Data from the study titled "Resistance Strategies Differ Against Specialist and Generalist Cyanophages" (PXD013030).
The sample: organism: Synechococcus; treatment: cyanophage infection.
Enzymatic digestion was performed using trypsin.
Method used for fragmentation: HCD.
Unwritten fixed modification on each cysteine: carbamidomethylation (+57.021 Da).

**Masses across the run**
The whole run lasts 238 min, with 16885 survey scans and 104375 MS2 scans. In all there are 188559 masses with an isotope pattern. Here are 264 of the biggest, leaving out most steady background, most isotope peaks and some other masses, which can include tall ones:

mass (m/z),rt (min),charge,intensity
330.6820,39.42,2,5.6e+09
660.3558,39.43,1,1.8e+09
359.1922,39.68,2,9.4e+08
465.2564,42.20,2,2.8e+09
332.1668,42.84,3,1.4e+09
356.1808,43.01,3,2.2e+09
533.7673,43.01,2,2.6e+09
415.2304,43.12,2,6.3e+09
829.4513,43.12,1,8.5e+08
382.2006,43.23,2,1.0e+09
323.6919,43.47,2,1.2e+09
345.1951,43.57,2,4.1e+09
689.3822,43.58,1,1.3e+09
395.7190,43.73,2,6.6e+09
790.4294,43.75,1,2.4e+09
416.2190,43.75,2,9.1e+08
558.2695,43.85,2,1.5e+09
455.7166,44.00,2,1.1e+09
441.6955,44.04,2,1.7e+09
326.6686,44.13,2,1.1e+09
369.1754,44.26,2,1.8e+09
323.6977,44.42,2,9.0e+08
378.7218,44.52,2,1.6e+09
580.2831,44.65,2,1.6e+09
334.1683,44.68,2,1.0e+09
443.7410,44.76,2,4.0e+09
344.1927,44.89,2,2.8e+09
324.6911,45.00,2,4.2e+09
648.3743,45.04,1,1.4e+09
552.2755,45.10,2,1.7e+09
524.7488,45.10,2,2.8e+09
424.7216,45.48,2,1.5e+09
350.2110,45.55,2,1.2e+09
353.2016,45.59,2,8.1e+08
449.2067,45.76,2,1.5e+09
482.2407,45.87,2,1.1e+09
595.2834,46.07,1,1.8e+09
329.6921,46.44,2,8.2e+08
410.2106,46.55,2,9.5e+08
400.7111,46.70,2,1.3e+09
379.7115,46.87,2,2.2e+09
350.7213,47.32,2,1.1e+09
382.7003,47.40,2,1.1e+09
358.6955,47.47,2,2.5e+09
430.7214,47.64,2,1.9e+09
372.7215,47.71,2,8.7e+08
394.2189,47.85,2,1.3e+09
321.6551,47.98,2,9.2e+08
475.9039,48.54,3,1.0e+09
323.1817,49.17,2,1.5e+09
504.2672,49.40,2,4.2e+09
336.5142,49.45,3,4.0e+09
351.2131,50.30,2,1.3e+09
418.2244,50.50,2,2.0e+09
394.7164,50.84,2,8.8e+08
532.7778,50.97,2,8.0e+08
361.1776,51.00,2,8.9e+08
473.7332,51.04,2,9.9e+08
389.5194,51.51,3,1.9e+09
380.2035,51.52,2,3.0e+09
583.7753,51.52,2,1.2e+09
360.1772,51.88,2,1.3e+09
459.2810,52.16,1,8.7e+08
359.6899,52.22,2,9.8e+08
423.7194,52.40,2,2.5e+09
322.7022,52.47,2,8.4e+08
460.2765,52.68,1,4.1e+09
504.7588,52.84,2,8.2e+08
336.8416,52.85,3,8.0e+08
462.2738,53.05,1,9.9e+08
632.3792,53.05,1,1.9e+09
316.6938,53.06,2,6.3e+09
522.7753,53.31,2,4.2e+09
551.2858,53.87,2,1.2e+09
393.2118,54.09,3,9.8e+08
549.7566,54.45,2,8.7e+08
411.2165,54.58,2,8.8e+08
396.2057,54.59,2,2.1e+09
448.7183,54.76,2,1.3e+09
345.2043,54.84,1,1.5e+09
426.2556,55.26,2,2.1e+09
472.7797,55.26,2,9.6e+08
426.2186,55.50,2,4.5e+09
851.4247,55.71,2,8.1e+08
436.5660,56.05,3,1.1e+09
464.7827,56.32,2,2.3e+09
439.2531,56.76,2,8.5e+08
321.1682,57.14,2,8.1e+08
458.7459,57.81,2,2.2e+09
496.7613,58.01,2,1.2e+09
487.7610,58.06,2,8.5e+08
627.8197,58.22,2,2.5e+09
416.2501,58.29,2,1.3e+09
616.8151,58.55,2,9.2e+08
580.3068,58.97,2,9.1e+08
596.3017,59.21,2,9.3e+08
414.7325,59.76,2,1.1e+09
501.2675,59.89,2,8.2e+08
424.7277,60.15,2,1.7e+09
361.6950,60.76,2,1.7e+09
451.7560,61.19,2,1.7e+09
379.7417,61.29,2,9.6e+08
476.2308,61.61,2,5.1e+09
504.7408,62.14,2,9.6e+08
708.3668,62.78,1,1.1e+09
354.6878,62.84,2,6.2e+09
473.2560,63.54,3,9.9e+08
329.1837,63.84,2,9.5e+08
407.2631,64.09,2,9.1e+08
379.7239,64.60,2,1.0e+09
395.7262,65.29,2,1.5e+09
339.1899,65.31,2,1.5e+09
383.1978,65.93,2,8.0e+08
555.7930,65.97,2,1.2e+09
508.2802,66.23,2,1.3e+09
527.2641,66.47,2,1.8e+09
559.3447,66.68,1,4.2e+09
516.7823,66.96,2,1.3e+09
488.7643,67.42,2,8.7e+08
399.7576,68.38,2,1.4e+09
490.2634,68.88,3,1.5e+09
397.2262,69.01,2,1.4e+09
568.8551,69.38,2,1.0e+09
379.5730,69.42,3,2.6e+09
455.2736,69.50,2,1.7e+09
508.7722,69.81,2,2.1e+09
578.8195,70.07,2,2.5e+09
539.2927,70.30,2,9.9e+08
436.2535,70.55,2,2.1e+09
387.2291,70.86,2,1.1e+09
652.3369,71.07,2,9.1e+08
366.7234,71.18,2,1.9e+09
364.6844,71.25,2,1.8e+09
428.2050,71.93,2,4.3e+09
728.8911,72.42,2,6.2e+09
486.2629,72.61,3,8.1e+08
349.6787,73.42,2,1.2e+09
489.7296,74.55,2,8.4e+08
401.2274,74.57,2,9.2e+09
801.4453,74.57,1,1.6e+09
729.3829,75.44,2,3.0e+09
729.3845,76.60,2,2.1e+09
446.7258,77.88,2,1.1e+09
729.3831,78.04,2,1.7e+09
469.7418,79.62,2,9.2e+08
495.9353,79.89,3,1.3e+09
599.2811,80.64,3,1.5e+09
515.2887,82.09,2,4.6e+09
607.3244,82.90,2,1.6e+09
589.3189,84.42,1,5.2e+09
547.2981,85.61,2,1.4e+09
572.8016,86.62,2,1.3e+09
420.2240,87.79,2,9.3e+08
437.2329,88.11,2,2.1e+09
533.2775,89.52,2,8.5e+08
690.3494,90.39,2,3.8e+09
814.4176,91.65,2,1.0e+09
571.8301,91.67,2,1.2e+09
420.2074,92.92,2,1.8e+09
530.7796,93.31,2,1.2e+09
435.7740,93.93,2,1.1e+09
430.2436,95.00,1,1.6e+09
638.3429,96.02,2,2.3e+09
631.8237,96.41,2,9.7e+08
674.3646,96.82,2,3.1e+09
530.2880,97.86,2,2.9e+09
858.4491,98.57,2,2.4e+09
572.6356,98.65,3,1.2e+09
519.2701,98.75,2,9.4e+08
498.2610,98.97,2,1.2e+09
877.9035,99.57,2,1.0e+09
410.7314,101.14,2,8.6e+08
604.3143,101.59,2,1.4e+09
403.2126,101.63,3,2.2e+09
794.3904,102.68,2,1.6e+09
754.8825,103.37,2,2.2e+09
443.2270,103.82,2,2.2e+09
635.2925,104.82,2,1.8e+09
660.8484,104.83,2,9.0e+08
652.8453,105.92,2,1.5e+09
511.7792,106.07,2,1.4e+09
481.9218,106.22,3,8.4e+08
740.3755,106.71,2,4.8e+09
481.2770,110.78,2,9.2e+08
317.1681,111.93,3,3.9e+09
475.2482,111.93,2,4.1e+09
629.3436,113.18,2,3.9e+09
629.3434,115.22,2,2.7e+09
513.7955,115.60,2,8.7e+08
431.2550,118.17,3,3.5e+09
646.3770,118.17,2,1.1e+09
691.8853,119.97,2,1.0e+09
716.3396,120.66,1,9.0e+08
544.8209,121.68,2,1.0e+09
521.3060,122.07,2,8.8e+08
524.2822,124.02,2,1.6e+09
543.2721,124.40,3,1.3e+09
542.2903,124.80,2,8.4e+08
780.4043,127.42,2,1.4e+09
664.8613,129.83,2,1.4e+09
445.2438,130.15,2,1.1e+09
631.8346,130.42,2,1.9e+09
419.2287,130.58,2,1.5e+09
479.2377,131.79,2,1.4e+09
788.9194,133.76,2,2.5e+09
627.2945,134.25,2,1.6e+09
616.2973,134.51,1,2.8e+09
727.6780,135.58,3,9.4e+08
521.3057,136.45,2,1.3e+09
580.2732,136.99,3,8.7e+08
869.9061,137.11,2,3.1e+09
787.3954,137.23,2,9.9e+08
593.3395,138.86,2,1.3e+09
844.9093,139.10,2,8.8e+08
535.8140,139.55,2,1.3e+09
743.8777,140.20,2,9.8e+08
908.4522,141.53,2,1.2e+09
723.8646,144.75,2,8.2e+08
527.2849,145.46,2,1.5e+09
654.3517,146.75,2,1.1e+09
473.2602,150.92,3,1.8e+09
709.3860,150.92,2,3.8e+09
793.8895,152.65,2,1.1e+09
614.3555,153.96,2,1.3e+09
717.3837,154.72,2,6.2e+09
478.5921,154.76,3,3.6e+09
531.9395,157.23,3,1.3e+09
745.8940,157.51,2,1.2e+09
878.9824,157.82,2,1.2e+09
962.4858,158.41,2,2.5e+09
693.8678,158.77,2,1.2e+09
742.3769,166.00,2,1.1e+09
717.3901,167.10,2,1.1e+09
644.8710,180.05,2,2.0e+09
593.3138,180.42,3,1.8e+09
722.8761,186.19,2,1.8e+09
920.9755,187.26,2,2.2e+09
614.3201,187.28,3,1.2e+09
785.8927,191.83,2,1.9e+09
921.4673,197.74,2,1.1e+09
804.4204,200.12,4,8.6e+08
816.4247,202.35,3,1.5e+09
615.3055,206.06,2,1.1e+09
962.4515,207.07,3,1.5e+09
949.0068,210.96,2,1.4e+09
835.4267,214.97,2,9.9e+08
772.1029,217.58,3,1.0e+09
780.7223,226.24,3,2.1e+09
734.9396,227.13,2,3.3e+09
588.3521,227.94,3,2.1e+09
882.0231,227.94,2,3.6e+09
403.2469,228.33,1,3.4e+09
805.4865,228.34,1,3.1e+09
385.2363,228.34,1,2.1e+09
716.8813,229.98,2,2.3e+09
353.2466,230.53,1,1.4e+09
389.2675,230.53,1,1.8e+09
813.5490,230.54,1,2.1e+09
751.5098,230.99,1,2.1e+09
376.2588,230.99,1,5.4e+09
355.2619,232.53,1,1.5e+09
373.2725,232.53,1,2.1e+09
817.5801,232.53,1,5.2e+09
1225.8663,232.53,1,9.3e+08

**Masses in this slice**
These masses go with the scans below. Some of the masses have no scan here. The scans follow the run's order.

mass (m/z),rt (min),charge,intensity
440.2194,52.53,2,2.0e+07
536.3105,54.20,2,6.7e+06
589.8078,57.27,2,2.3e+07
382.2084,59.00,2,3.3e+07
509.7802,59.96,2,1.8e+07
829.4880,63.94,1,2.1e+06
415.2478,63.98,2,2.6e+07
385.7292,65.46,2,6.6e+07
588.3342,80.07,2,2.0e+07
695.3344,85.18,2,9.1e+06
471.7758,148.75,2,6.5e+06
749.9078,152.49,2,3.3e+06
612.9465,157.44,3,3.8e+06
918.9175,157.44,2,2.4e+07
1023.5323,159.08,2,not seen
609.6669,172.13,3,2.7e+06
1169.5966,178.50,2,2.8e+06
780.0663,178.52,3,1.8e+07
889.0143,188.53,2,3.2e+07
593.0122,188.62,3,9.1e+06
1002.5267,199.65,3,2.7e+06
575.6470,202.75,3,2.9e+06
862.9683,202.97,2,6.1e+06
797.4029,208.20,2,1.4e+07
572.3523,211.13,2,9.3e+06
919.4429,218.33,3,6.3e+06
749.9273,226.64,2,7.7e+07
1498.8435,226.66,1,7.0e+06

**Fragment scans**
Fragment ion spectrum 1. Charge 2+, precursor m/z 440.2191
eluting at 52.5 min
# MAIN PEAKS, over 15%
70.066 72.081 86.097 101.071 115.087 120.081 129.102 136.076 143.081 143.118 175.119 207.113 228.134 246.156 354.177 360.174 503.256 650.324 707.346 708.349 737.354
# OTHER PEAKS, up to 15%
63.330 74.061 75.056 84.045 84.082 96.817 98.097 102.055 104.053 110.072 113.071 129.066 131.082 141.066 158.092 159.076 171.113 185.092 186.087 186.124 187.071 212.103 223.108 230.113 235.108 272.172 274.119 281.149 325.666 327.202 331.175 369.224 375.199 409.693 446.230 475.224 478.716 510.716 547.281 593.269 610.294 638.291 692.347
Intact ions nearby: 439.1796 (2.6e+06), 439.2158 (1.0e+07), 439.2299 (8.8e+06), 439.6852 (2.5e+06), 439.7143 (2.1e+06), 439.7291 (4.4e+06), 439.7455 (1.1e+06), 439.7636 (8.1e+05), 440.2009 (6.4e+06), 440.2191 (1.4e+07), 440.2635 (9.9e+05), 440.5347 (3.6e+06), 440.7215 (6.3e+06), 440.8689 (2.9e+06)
Peaks accounted for: 175.119 y1 +R, 246.156 y2 +A, 375.199 y3 +E, 503.256 y5 +GA, 650.324 y6 +F, 325.666 y6²⁺, 737.354 y7 +S, 143.081 b2 +AA, 230.113 b3 +S, 158.092 y1-NH3, 360.174 y7-H2O²⁺, 212.103 b3-H2O, 115.087 a2, 84.045 immonium E-H2O, 102.055 immonium E, 120.081 immonium F
Top hit: AASFGAEAR
ID confidence: 99%

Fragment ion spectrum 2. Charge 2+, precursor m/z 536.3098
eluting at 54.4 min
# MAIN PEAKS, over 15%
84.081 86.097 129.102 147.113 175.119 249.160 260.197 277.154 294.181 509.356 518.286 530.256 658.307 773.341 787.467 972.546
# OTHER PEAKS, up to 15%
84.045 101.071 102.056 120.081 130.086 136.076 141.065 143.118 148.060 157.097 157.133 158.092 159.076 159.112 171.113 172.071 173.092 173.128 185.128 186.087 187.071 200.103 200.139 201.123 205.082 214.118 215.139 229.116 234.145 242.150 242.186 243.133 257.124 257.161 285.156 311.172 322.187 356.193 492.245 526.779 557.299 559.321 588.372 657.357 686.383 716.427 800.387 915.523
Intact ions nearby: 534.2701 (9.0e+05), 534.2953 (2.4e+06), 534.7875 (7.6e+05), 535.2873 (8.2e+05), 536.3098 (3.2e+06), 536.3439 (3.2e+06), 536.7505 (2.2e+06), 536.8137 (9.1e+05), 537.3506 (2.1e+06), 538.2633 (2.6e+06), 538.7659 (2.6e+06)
Peaks accounted for: 147.113 y1 +K, 260.197 y2 +I, 588.372 y5 +TK(fo)A, 716.427 y6 +Q, 787.467 y7 +A, 915.523 y9 +GA, 972.546 y10 +G, 157.097 b2 +VG, 214.118 b3 +G, 285.156 b4 +A, 356.193 b5 +A, 130.086 y1-NH3, 242.186 y2-H2O, 129.102 a2, 257.161 a4, 186.087 internal GGA, 200.103 internal GAA, 257.124 internal GGAA, 84.045 immonium Q-NH3, 84.081 immonium K-NH3, 86.097 immonium L/I, 101.071 immonium Q
Top hit: VGGAAQTK(fo)AIK
ID confidence: 70%
Also possible: VGGAAQT(fo)KAIK (prob. 20%)
The site of the modification is ambiguous.

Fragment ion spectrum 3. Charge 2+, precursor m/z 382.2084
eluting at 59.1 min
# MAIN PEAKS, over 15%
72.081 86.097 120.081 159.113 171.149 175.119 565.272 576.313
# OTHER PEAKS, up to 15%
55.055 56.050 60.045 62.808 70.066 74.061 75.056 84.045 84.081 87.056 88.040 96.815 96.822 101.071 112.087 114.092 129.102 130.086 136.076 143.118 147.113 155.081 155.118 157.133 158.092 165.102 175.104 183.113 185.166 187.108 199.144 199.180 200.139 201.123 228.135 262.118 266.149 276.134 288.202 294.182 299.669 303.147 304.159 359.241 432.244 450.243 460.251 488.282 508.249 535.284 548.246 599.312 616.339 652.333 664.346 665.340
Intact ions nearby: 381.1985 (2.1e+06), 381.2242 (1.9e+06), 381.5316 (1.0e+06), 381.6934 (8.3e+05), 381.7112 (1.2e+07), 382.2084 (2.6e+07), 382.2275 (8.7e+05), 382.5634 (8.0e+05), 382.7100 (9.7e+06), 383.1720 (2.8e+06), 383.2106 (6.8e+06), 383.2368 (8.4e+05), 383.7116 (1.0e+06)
Peaks accounted for: 175.119 y1 +R, 304.159 y2 +E, 508.249 y4 +GF, 565.272 y5 +G, 664.346 y6 +V, 199.144 b2 +VV, 460.251 b5 +GGF, 158.092 y1-NH3, 548.246 y5-NH3, 171.149 a2, 262.118 internal GGF, 72.081 immonium V, 84.045 immonium E-H2O, 112.087 immonium R-NH3, 120.081 immonium F
Top hit: VVGGFER
ID confidence: 95%

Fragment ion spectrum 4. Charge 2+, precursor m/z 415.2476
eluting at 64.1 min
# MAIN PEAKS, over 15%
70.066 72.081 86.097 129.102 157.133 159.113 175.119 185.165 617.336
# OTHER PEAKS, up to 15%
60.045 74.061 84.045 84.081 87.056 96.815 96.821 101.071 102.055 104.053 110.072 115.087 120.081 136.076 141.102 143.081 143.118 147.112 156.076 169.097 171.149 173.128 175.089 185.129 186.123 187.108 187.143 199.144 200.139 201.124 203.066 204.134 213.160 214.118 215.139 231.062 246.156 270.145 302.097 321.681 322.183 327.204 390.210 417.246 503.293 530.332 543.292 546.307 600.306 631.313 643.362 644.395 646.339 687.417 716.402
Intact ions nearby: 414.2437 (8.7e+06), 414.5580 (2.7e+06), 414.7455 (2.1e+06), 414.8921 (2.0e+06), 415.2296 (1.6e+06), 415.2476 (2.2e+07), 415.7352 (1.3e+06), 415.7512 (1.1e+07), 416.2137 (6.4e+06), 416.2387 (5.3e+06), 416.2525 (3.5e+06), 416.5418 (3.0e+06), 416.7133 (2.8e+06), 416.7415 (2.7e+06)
Peaks accounted for: 175.119 y1 +R, 390.210 y3 +SQ, 503.293 y4 +L, 617.336 y5 +N, 716.402 y6 +V, 213.160 b2 +LV, 327.204 b3 +N, 600.306 y5-NH3, 185.165 a2, 173.128 internal LS-CO, 186.123 internal VN-CO, 201.124 internal LS, 214.118 internal VN, 60.045 immonium S, 72.081 immonium V, 84.045 immonium Q-NH3, 86.097 immonium L/I, 87.056 immonium N, 101.071 immonium Q
Top hit: LVNLSQR
ID confidence: 99%

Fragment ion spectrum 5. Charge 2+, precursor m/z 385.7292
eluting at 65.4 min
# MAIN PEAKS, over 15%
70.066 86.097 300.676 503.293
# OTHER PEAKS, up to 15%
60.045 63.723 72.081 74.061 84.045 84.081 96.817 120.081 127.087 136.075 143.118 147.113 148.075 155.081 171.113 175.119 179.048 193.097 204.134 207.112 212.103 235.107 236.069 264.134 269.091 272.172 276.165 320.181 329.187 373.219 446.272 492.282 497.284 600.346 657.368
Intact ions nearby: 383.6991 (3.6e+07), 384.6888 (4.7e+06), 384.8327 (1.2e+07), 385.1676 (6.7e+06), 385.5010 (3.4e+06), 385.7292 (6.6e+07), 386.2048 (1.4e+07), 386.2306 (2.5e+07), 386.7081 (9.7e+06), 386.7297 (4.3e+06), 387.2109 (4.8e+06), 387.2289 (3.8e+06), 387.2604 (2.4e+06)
Peaks accounted for: 175.119 y1 +R, 276.165 y2 +T, 446.272 y4 +GL, 503.293 y5 +G, 600.346 y6 +P, 300.676 y6²⁺, 657.368 y7 +G, 329.187 y7²⁺, 171.113 b2 +LG, 320.181 y7-H2O²⁺, 143.118 a2, 127.087 internal GP-CO, 155.081 internal GP, 212.103 internal GPG, 70.066 immonium P, 74.061 immonium T, 86.097 immonium L/I
Top hit: LGPGGLTR
ID confidence: 99%

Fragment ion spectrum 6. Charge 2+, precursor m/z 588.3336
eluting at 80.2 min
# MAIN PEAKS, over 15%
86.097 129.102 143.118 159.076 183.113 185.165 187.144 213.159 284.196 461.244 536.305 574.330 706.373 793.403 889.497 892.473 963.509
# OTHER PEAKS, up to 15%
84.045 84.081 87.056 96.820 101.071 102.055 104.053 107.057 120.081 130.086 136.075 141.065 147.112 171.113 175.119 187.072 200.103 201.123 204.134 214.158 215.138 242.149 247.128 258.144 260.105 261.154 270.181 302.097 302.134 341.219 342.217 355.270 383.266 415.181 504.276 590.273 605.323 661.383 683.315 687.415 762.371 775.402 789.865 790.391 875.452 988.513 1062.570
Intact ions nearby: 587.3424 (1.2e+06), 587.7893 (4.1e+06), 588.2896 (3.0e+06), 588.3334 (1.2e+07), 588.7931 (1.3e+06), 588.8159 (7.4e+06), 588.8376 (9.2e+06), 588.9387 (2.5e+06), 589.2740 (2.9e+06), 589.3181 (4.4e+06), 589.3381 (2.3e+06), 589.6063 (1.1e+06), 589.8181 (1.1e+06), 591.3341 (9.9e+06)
Peaks accounted for: 175.119 y1 +R, 504.276 y4 +ETV, 605.323 y5 +T, 706.373 y6 +T, 793.403 y7 +S, 892.473 y8 +V, 963.509 y9 +A, 1062.570 y10 +V, 213.159 b2 +LV, 284.196 b3 +A, 383.266 b4 +V, 875.452 y8-NH3, 185.165 a2, 355.270 a4, 143.118 internal VA-CO, 171.113 internal VA, 183.113 internal TV-H2O, 201.123 internal TV, 258.144 internal AVS, 270.181 internal VAV, 84.045 immonium E-H2O, 86.097 immonium L/I, 102.055 immonium E
Top hit: LVAVSTTETVR
ID confidence: 99%

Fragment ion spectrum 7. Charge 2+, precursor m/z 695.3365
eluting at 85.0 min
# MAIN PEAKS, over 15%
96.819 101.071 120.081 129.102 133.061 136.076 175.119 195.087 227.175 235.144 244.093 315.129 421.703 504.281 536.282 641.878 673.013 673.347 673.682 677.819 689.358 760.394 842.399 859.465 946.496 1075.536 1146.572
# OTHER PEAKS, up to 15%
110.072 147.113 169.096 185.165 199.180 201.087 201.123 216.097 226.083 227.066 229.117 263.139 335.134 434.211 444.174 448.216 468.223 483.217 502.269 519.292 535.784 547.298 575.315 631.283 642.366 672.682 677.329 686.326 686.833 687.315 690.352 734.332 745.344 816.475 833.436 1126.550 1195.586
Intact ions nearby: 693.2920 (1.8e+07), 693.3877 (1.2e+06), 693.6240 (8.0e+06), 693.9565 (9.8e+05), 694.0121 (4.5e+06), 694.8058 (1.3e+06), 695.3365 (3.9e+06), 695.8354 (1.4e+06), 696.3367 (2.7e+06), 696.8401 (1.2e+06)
Peaks accounted for: 175.119 y1 +R, 504.281 y4 +SLE, 575.315 y5 +A, 689.358 y6 +N, 760.394 y7 +A, 859.465 y8 +V, 946.496 y9 +S, 1075.536 y10 +E, 1146.572 y11 +A, 244.093 b2 +DQ, 315.129 b3 +A, 444.174 b4 +E, 226.083 b2-H2O, 227.066 b2-NH3, 216.097 a2, 686.326 parent-H2O²⁺, 201.087 internal AE, 201.123 internal SL, 101.071 immonium Q, 686.833 parent-H2O²⁺ iso1
Top hit: DQAESVANASLER
ID confidence: 99%

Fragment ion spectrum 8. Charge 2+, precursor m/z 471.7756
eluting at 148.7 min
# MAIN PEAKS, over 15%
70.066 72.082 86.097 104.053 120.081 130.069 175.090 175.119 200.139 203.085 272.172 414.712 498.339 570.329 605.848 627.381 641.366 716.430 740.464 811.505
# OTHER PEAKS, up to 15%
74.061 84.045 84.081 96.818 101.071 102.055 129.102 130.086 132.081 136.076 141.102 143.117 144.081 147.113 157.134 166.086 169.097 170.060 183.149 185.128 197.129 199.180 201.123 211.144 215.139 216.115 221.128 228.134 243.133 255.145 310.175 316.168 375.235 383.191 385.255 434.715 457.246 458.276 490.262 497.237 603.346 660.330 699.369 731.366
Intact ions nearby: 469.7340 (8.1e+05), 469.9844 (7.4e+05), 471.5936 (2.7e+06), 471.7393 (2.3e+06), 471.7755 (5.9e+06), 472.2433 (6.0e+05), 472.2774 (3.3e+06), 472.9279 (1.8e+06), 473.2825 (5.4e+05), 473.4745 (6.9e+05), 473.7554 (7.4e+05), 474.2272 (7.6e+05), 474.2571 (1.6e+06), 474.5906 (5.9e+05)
Peaks accounted for: 175.119 y1 +R, 272.172 y2 +P, 385.255 y3 +L, 498.339 y4 +L, 627.381 y5 +E, 740.464 y6 +L, 811.505 y7 +A, 203.085 b2 +MA, 316.168 b3 +L, 255.145 y2-NH3, 175.090 a2, 157.134 internal AL-CO, 183.149 internal LP-CO, 185.128 internal AL, 211.144 internal LP, 215.139 internal LE-CO, 243.133 internal LE, 70.066 immonium P, 84.045 immonium E-H2O, 86.097 immonium L/I, 102.055 immonium E, 104.053 immonium M
Top hit: MALELLPR
ID confidence: 99%

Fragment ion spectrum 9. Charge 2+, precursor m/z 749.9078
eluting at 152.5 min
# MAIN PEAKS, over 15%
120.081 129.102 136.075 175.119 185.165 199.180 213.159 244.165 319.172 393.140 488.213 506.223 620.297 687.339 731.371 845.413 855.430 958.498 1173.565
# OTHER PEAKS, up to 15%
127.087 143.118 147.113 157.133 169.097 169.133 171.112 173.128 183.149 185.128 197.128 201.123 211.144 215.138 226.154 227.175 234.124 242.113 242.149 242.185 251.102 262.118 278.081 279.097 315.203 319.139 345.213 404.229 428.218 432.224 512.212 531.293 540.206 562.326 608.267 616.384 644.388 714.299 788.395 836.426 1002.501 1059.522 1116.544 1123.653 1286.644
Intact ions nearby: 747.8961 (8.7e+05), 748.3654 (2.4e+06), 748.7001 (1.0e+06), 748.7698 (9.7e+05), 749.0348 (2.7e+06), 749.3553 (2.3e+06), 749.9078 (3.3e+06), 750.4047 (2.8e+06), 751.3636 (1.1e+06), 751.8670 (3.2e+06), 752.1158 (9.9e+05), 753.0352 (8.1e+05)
Peaks accounted for: 175.119 y1 +R, 319.172 y3 +GS, 687.339 y7, 855.430 y9 +PA, 428.218 y9²⁺, 1002.501 y10 +F, 1059.522 y11 +G, 1116.544 y12 +G, 1173.565 y13 +G, 1286.644 y14 +L, 213.159 b2 +VL, 185.165 a2, 262.118 internal GGF, 319.139 internal GGGF, 120.081 immonium F
Top hit: VLLGGGFPAPVGDGSR
ID confidence: 99%

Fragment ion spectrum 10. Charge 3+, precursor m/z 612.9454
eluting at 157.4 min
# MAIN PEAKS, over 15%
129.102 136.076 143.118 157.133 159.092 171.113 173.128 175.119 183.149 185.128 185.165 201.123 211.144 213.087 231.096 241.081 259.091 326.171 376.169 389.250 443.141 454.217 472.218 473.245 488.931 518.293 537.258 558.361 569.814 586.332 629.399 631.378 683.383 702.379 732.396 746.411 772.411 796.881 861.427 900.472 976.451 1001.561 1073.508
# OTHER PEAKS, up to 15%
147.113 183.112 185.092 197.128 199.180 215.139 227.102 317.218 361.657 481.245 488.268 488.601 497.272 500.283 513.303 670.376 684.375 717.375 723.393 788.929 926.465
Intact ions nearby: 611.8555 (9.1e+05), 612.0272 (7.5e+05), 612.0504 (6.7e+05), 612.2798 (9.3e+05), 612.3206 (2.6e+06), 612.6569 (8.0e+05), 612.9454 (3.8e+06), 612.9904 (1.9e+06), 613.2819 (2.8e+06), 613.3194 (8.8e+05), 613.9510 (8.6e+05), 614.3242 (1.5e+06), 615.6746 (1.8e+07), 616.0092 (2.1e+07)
Peaks accounted for: 175.119 y1 +R, 389.250 y3 +TI, 518.293 y4 +E, 631.378 y5 +I, 861.427 y7 +DD, 976.451 y8 +D, 1073.508 y9 +P, 537.258 y9²⁺, 472.218 b4, 500.283 y4-H2O, 201.123 a2, 443.141 internal PDDD, 136.076 immonium Y, 159.092 immonium W
Top hit: EVWGYEPDDDIETIR
ID confidence: 99%

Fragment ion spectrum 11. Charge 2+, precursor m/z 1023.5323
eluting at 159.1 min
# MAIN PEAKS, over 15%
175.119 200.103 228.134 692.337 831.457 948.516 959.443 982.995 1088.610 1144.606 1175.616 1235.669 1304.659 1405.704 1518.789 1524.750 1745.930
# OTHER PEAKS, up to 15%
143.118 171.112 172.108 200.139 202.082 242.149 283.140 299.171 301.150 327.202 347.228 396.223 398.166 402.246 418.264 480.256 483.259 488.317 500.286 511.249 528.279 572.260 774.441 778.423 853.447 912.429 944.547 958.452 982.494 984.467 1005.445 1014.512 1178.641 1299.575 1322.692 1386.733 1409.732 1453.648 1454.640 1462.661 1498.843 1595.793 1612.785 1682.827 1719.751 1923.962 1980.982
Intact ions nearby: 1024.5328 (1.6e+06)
Peaks accounted for: 175.119 y1 +R, 402.246 y3 +NL, 778.423 y6 +NYV, 1175.616 y10, 1304.659 y11 +E, 1405.704 y12 +T, 1518.789 y13 +I, 1745.930 y16 +GGI, 202.082 b2 +NS, 301.150 b3 +V, 528.279 b6 +GGI, 283.140 b3-H2O, 398.166 b5-NH3, 511.249 b6-NH3, 853.447 b9-H2O, 500.286 a6, 228.134 internal GGI, 327.202 internal VNL
Top hit: NSVGGIITEPNSVNYVNLR
ID confidence: 99%

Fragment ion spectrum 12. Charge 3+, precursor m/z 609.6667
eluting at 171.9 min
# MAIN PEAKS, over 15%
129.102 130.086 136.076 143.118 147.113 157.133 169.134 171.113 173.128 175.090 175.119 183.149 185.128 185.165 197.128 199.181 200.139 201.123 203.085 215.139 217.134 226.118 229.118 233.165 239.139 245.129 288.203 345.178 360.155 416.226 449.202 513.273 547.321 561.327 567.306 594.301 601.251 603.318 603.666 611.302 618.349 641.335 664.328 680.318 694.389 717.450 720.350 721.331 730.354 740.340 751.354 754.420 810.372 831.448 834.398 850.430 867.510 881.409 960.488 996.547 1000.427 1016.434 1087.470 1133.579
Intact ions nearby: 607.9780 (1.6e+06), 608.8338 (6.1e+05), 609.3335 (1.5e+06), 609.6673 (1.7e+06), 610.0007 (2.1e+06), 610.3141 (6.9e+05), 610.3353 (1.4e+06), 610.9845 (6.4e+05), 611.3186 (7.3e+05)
Peaks accounted for: 175.119 y1 +R, 547.321 y5, 694.389 y6 +F, 831.448 y7 +H, 416.226 y7²⁺, 960.488 y8 +E, 513.273 b4, 641.335 b5 +Q, 754.420 b6 +L, 867.510 b7 +L, 996.547 b8 +E, 567.306 b9²⁺ +H, 603.666 parent-H2O³⁺
Top hit: RDQLQLLEHFTTAVR
ID confidence: 99%

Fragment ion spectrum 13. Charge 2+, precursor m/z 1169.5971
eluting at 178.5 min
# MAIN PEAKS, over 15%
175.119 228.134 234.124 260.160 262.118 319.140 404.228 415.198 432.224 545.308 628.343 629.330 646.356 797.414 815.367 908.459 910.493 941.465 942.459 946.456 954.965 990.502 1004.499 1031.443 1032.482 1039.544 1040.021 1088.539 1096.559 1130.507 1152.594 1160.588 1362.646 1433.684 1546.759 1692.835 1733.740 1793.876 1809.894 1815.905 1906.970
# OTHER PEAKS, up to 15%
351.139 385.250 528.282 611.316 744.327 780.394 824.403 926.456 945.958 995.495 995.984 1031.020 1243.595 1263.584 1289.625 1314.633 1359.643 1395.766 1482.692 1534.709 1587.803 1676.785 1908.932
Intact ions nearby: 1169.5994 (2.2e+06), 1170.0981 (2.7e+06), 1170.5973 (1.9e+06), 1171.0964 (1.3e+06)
Peaks accounted for: 260.160 y2 +LQ, 1088.539 y10, 1482.692 y13 +EQH, 1692.835 y15 +PI, 1793.876 y16 +T, 1906.970 y17 +L, 262.118 b2 +NF, 319.140 b3 +G, 432.224 b4 +L, 545.308 b5 +L, 646.356 b6 +T, 1587.803 b14, 926.456 b16²⁺ +TY, 1908.932 b17 +G, 954.965 b17²⁺, 1004.499 b18²⁺ +V, 1040.021 b19²⁺ +A, 1096.559 b20²⁺ +L, 415.198 b4-NH3, 528.282 b5-NH3, 628.343 b6-H2O, 629.330 b6-NH3, 945.958 b17-H2O²⁺, 946.456 b17-NH3²⁺, 995.495 b18-H2O²⁺, 995.984 b18-NH3²⁺, 1031.020 b19-H2O²⁺, 234.124 a2, 404.228 a4, 1160.588 parent-H2O²⁺, 228.134 internal GVA
Top hit: NFGLLTPIEQHHAETYGVALQ
ID confidence: 99%

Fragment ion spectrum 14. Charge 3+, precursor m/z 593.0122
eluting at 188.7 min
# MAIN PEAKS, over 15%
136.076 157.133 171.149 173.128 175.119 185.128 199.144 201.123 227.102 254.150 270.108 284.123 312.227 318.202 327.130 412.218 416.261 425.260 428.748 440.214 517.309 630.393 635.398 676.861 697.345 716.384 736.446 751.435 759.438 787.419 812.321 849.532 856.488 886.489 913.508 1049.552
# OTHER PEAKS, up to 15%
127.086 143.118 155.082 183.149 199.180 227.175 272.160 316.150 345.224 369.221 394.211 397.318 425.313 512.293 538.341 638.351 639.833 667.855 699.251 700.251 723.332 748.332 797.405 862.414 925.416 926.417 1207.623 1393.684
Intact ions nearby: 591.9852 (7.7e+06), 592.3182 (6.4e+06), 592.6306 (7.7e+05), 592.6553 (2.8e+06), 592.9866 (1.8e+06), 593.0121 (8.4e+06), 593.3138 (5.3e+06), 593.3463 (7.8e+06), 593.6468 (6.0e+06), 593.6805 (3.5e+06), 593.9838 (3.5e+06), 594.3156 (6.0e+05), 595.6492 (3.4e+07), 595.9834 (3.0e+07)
Peaks accounted for: 175.119 y1 +R, 345.224 y3 +VA, 416.261 y4 +A, 517.309 y5 +T, 630.393 y6 +I, 759.438 y7 +E, 856.488 y8 +P, 428.748 y8²⁺, 913.508 y9 +G, 676.861 y14²⁺, 199.144 b2 +VV, 312.227 b3 +L, 425.313 b4 +L, 751.435 b8, 667.855 y14-H2O²⁺, 171.149 a2, 397.318 a4, 270.108 internal PGD, 284.123 internal GPE, 327.130 internal PGDG, 440.214 internal PGDGI
Top hit: VVLLPGDGIGPEITAVAR
ID confidence: 99%
Likely interfering peptide: ALSIDAGTYVAGFSHLR [z=3] - 185.128 b2, 272.160 b3, 425.260 y3, 512.293 y4, 716.384 y6, 787.419 y7, 886.489 y8, 1049.552 y9, 1207.623 y11, 1393.684 y13

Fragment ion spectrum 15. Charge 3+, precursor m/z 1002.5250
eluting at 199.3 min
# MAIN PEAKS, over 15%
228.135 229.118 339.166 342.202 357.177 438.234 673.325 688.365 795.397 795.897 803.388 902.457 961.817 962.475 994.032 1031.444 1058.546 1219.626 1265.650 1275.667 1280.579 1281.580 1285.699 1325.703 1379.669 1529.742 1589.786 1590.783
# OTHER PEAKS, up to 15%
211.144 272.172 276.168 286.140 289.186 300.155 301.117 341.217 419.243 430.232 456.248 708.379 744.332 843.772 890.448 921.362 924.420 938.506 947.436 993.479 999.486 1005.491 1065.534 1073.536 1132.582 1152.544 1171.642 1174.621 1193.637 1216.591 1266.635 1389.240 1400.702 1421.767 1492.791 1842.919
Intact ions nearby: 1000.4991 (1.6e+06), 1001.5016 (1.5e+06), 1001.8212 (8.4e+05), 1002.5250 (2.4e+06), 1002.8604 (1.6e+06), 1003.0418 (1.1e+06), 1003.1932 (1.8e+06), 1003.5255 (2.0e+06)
Peaks accounted for: 289.186 y3 +AAK, 688.365 y7, 803.388 y8 +D, 902.457 y9 +V, 1058.546 y11 +GV, 1171.642 y12 +L, 1400.702 y15 +DGG, 1529.742 y16 +E, 1842.919 y19 +ITV, 1275.667 y25²⁺, 1389.240 y28²⁺ +GAV, 229.118 b2 +EV, 286.140 b3 +G, 357.177 b4 +A, 456.248 b5 +V, 1266.635 y25-H2O²⁺, 339.166 b4-H2O, 438.234 b5-H2O, 994.032 b20-H2O²⁺, 228.135 internal QV, 301.117 internal GDQ, 341.217 internal GAVL
Top hit: EVGAVLFNPHVITVEDGGLGVVDGDQVAAK
ID confidence: 90%

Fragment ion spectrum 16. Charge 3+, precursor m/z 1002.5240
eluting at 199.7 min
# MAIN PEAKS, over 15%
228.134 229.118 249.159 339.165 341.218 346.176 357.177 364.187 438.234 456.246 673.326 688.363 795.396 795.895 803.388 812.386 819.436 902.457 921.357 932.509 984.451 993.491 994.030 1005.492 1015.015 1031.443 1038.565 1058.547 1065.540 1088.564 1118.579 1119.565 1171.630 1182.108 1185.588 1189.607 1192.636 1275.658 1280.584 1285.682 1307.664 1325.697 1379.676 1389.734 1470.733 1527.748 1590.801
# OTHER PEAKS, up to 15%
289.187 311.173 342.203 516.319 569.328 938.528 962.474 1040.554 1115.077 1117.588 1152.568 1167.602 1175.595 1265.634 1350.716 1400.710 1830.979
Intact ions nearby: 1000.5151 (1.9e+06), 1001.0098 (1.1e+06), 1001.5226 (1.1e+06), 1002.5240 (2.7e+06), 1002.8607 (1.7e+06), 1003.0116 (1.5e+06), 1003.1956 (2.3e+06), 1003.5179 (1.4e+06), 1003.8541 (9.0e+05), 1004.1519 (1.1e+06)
Same precursor as scan 15 and at about the same time. Shared peaks include that scan's y3, y7, y8, y9, y11, y12, y15 and y25²⁺.
Peaks accounted for: 289.187 y3 +AAK, 516.319 y5 +QV, 688.363 y7 +GD, 803.388 y8 +D, 902.457 y9 +V, 1058.547 y11 +GV, 1171.630 y12 +L, 1285.682 y14 +GG, 1400.710 y15 +D, 1088.564 y22²⁺, 1275.658 y25²⁺ +LFN, 229.118 b2 +EV, 357.177 b4 +GA, 456.246 b5 +V, 569.328 b6 +L, 339.165 b4-H2O, 438.234 b5-H2O, 228.134 internal VGA, 341.218 internal GAVL
Top hit: EVGAVLFNPHVITVEDGGLGVVDGDQVAAK
ID confidence: 90%

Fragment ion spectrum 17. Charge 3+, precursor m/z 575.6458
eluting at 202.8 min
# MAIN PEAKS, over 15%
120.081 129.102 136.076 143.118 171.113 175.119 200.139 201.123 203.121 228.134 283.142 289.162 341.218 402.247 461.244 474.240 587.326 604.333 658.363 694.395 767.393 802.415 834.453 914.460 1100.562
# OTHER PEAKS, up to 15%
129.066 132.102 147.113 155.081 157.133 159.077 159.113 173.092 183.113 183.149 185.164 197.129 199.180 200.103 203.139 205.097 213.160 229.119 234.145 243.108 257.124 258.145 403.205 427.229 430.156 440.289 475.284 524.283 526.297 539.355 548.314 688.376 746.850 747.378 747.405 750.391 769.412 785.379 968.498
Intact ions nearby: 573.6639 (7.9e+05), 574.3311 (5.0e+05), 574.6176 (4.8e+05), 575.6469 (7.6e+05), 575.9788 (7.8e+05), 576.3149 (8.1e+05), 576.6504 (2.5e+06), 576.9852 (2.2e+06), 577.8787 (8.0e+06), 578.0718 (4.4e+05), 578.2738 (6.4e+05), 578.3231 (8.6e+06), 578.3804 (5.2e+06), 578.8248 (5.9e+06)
Peaks accounted for: 147.113 y1 +K, 234.145 y2 +S, 475.284 y4 +QL, 604.333 y5 +E, 767.393 y6 +Y, 914.460 y7 +F, 1100.562 y9 +SV, 171.113 b2 +AV, 341.218 b4 +LG, 526.297 b7 +GGA, 129.102 y1-H2O, 143.118 a2, 228.134 internal LGG, 243.108 internal GGGA, 258.145 internal AVS, 120.081 immonium F, 136.076 immonium Y
Top hit: AVLGGGAVSVFYEQLSK
ID confidence: 99%

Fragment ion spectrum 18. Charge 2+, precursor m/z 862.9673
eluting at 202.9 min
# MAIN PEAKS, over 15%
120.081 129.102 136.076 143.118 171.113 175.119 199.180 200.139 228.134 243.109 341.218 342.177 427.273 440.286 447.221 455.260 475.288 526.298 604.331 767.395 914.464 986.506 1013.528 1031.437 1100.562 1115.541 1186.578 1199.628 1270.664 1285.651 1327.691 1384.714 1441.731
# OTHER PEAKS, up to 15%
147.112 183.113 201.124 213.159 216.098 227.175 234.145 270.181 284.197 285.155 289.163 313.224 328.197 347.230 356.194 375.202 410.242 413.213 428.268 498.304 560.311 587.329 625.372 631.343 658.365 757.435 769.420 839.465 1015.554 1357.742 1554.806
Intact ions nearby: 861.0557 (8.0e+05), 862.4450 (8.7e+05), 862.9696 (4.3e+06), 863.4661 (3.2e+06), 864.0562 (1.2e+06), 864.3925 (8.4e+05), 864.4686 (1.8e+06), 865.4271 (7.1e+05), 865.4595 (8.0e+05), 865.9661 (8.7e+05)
Same neutral mass as scan 17, in a different charge state and at about the same time. Shared peaks include scan 17's b7, y1, y2, y4, y5, y6, y7 and y9.
Peaks accounted for: 147.112 y1 +K, 234.145 y2 +S, 347.230 y3 +L, 475.288 y4 +Q, 604.331 y5 +E, 767.395 y6 +Y, 914.464 y7 +F, 1013.528 y8 +V, 1100.562 y9 +S, 1199.628 y10 +V, 1270.664 y11 +A, 1327.691 y12 +G, 1384.714 y13 +G, 1441.731 y14 +G, 1554.806 y15 +L, 171.113 b2 +AV, 284.197 b3 +L, 341.218 b4 +G, 455.260 b6 +GG, 526.298 b7 +A, 625.372 b8 +V, 129.102 y1-H2O, 143.118 a2, 313.224 a4, 498.304 a7, 183.113 internal LS-H2O, 201.124 internal LS, 213.159 internal VL, 228.134 internal LGG, 243.109 internal GGGA, 270.181 internal VLG, 285.155 internal LGGG, 120.081 immonium F, 136.076 immonium Y
Top hit: AVLGGGAVSVFYEQLSK
ID confidence: 99%

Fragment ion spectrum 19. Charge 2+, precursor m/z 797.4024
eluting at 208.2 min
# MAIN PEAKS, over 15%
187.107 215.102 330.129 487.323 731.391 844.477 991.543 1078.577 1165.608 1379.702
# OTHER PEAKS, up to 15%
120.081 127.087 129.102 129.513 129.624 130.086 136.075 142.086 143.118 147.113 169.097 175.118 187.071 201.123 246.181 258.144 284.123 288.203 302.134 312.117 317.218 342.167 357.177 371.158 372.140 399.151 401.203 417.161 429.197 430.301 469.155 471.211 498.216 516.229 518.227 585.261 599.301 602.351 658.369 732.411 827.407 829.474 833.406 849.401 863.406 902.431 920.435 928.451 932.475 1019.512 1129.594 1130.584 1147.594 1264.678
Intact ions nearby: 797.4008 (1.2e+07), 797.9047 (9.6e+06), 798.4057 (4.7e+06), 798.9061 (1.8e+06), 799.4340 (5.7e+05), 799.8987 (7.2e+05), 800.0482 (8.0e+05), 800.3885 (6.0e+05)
Peaks accounted for: 147.113 y1 +K, 246.181 y2 +V, 317.218 y3 +A, 430.301 y4 +L, 487.323 y5 +G, 602.351 y6 +D, 731.391 y7 +E, 844.477 y8 +L, 991.543 y9 +F, 1078.577 y10 +S, 1165.608 y11 +S, 1264.678 y12 +V, 1379.702 y13 +D, 215.102 b2 +DV, 330.129 b3 +D, 429.197 b4 +V, 516.229 b5 +S, 863.406 b8 +SFL, 129.102 y1-H2O, 130.086 y1-NH3, 1147.594 y11-H2O, 312.117 b3-H2O, 498.216 b5-H2O, 187.107 a2, 302.134 a3, 401.203 a4, 357.177 internal DGLA, 120.081 immonium F
Top hit: DVDVSSFLEDGLAVK
ID confidence: 99%

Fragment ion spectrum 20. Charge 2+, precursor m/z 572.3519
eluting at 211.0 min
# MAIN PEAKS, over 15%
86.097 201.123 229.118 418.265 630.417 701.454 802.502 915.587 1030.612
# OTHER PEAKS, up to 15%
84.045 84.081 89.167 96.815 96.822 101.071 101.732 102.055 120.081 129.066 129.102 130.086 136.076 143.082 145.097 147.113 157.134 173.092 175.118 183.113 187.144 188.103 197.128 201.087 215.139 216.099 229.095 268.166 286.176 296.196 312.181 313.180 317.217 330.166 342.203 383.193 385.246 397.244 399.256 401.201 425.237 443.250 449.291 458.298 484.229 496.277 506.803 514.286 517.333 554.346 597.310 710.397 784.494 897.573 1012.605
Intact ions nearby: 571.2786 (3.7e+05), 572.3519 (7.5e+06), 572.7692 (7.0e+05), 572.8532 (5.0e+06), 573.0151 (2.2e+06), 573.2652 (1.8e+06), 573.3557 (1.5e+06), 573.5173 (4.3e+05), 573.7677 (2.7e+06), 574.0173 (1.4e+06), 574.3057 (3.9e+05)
Peaks accounted for: 147.113 y1 +K, 317.217 y3 +GL, 418.265 y4 +T, 517.333 y5 +V, 630.417 y6 +L, 701.454 y7 +A, 802.502 y8 +T, 915.587 y9 +L, 458.298 y9²⁺, 1030.612 y10 +D, 229.118 b2 +LD, 342.203 b3 +L, 443.250 b4 +T, 514.286 b5 +A, 129.102 y1-H2O, 130.086 y1-NH3, 784.494 y8-H2O, 897.573 y9-H2O, 449.291 y9-H2O²⁺, 1012.605 y10-H2O, 506.803 y10-H2O²⁺, 425.237 b4-H2O, 496.277 b5-H2O, 201.123 a2, 145.097 internal TA-CO, 173.092 internal TA, 187.144 internal LT-CO, 197.128 internal LT-H2O, 215.139 internal LT, 268.166 internal LTA-H2O, 286.176 internal LTA, 330.166 internal DLT, 385.246 internal TALV, 401.201 internal DLTA, 84.081 immonium K-NH3, 86.097 immonium L/I
Top hit: LDLTALVTGLK
ID confidence: 99%

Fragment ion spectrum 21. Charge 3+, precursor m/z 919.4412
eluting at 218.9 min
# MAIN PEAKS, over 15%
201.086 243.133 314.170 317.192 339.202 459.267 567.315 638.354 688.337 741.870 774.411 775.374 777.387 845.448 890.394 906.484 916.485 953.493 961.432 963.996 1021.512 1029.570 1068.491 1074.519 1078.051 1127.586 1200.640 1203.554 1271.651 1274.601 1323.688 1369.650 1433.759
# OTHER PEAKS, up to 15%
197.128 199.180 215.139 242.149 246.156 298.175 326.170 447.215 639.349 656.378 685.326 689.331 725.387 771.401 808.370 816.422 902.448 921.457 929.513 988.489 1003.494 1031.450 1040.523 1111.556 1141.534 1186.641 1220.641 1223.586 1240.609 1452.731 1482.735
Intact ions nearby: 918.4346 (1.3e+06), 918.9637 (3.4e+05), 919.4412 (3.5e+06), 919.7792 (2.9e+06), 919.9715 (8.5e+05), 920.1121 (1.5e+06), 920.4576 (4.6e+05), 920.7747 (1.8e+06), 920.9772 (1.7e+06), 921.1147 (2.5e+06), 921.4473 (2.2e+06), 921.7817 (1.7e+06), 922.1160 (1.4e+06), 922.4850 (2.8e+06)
Peaks accounted for: 246.156 y2 +AR, 317.192 y3 +A, 459.267 y5 +AA, 688.337 y7 +ND, 775.374 y8 +S, 890.394 y9 +D, 961.432 y10 +A, 1074.519 y11 +L, 1203.554 y12 +E, 1274.601 y13 +A, 326.170 b3 +LDP, 567.315 b5 +LQ, 638.354 b6 +A, 725.387 b7 +S, 953.493 b9 +DL, 1040.523 b10 +S, 1111.556 b11 +A, 1240.609 b12 +E, 1369.650 b13 +E, 1482.735 b14 +L, 1223.586 b12-NH3, 298.175 a3, 201.086 internal AE, 215.139 internal EL-CO, 242.149 internal LQ, 243.133 internal EL, 314.170 internal ELA, 339.202 internal PLQ
Top hit: LDPLQASDLSAEELAELADSNDAAAAR
ID confidence: 99%

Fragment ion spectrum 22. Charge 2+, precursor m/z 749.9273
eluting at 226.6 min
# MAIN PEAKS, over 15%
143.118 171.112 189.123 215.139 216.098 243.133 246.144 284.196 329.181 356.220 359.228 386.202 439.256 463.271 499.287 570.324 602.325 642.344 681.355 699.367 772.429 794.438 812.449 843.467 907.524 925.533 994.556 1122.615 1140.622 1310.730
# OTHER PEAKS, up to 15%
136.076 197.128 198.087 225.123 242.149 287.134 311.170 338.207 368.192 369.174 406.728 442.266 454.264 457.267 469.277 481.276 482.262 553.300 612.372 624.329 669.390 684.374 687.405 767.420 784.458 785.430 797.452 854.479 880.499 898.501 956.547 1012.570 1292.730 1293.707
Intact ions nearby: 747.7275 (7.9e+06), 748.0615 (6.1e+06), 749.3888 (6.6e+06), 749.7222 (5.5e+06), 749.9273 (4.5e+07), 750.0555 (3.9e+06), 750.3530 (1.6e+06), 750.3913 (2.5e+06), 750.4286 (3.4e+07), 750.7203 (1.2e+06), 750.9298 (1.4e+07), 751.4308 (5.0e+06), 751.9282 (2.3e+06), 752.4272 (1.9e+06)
Peaks accounted for: 189.123 y2 +LG, 246.144 y3 +G, 359.228 y4 +I, 687.405 y7 +LSQ, 243.133 b2 +EL, 356.220 b3 +L, 457.267 b4 +T, 642.344 b6 +GQ, 699.367 b7 +G, 812.449 b8 +I, 925.533 b9 +L, 1012.570 b10 +S, 1140.622 b11 +Q, 1310.730 b13 +IG, 171.112 y2-H2O, 669.390 y7-H2O, 225.123 b2-H2O, 338.207 b3-H2O, 439.256 b4-H2O, 624.329 b6-H2O, 681.355 b7-H2O, 794.438 b8-H2O, 907.524 b9-H2O, 994.556 b10-H2O, 1122.615 b11-H2O, 1292.730 b13-H2O, 1293.707 b13-NH3, 215.139 a2, 784.458 a8, 198.087 internal SQ-H2O, 216.098 internal SQ, 242.149 internal QI, 284.196 internal GIL, 287.134 internal TGQ, 311.170 internal LSQ-H2O, 329.181 internal LSQ, 386.202 internal SQIG, 442.266 internal ILSQ
Top hit: ELLTGQGILSQIGLG
ID confidence: 99%

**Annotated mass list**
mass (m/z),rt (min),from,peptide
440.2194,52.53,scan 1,AASFGAEAR
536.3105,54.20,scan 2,VGGAAQTK(fo)AIK (site uncertain)
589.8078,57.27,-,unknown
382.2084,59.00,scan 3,VVGGFER
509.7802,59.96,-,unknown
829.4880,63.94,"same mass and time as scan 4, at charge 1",LVNLSQR
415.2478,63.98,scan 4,LVNLSQR
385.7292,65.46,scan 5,LGPGGLTR
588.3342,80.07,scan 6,LVAVSTTETVR
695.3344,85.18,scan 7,DQAESVANASLER
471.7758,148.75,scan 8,MALELLPR
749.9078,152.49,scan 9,VLLGGGFPAPVGDGSR
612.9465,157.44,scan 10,EVWGYEPDDDIETIR
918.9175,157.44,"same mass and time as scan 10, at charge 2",EVWGYEPDDDIETIR
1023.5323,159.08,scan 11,NSVGGIITEPNSVNYVNLR
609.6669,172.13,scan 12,RDQLQLLEHFTTAVR
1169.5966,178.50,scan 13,NFGLLTPIEQHHAETYGVALQ
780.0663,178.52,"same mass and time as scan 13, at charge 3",NFGLLTPIEQHHAETYGVALQ
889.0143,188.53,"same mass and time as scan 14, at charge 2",VVLLPGDGIGPEITAVAR
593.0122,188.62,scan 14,VVLLPGDGIGPEITAVAR
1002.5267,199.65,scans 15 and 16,EVGAVLFNPHVITVEDGGLGVVDGDQVAAK
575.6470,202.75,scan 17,AVLGGGAVSVFYEQLSK
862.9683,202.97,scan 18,AVLGGGAVSVFYEQLSK
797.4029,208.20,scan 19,DVDVSSFLEDGLAVK
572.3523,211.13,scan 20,LDLTALVTGLK
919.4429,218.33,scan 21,LDPLQASDLSAEELAELADSNDAAAAR
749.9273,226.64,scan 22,ELLTGQGILSQIGLG
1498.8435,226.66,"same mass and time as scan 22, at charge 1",ELLTGQGILSQIGLG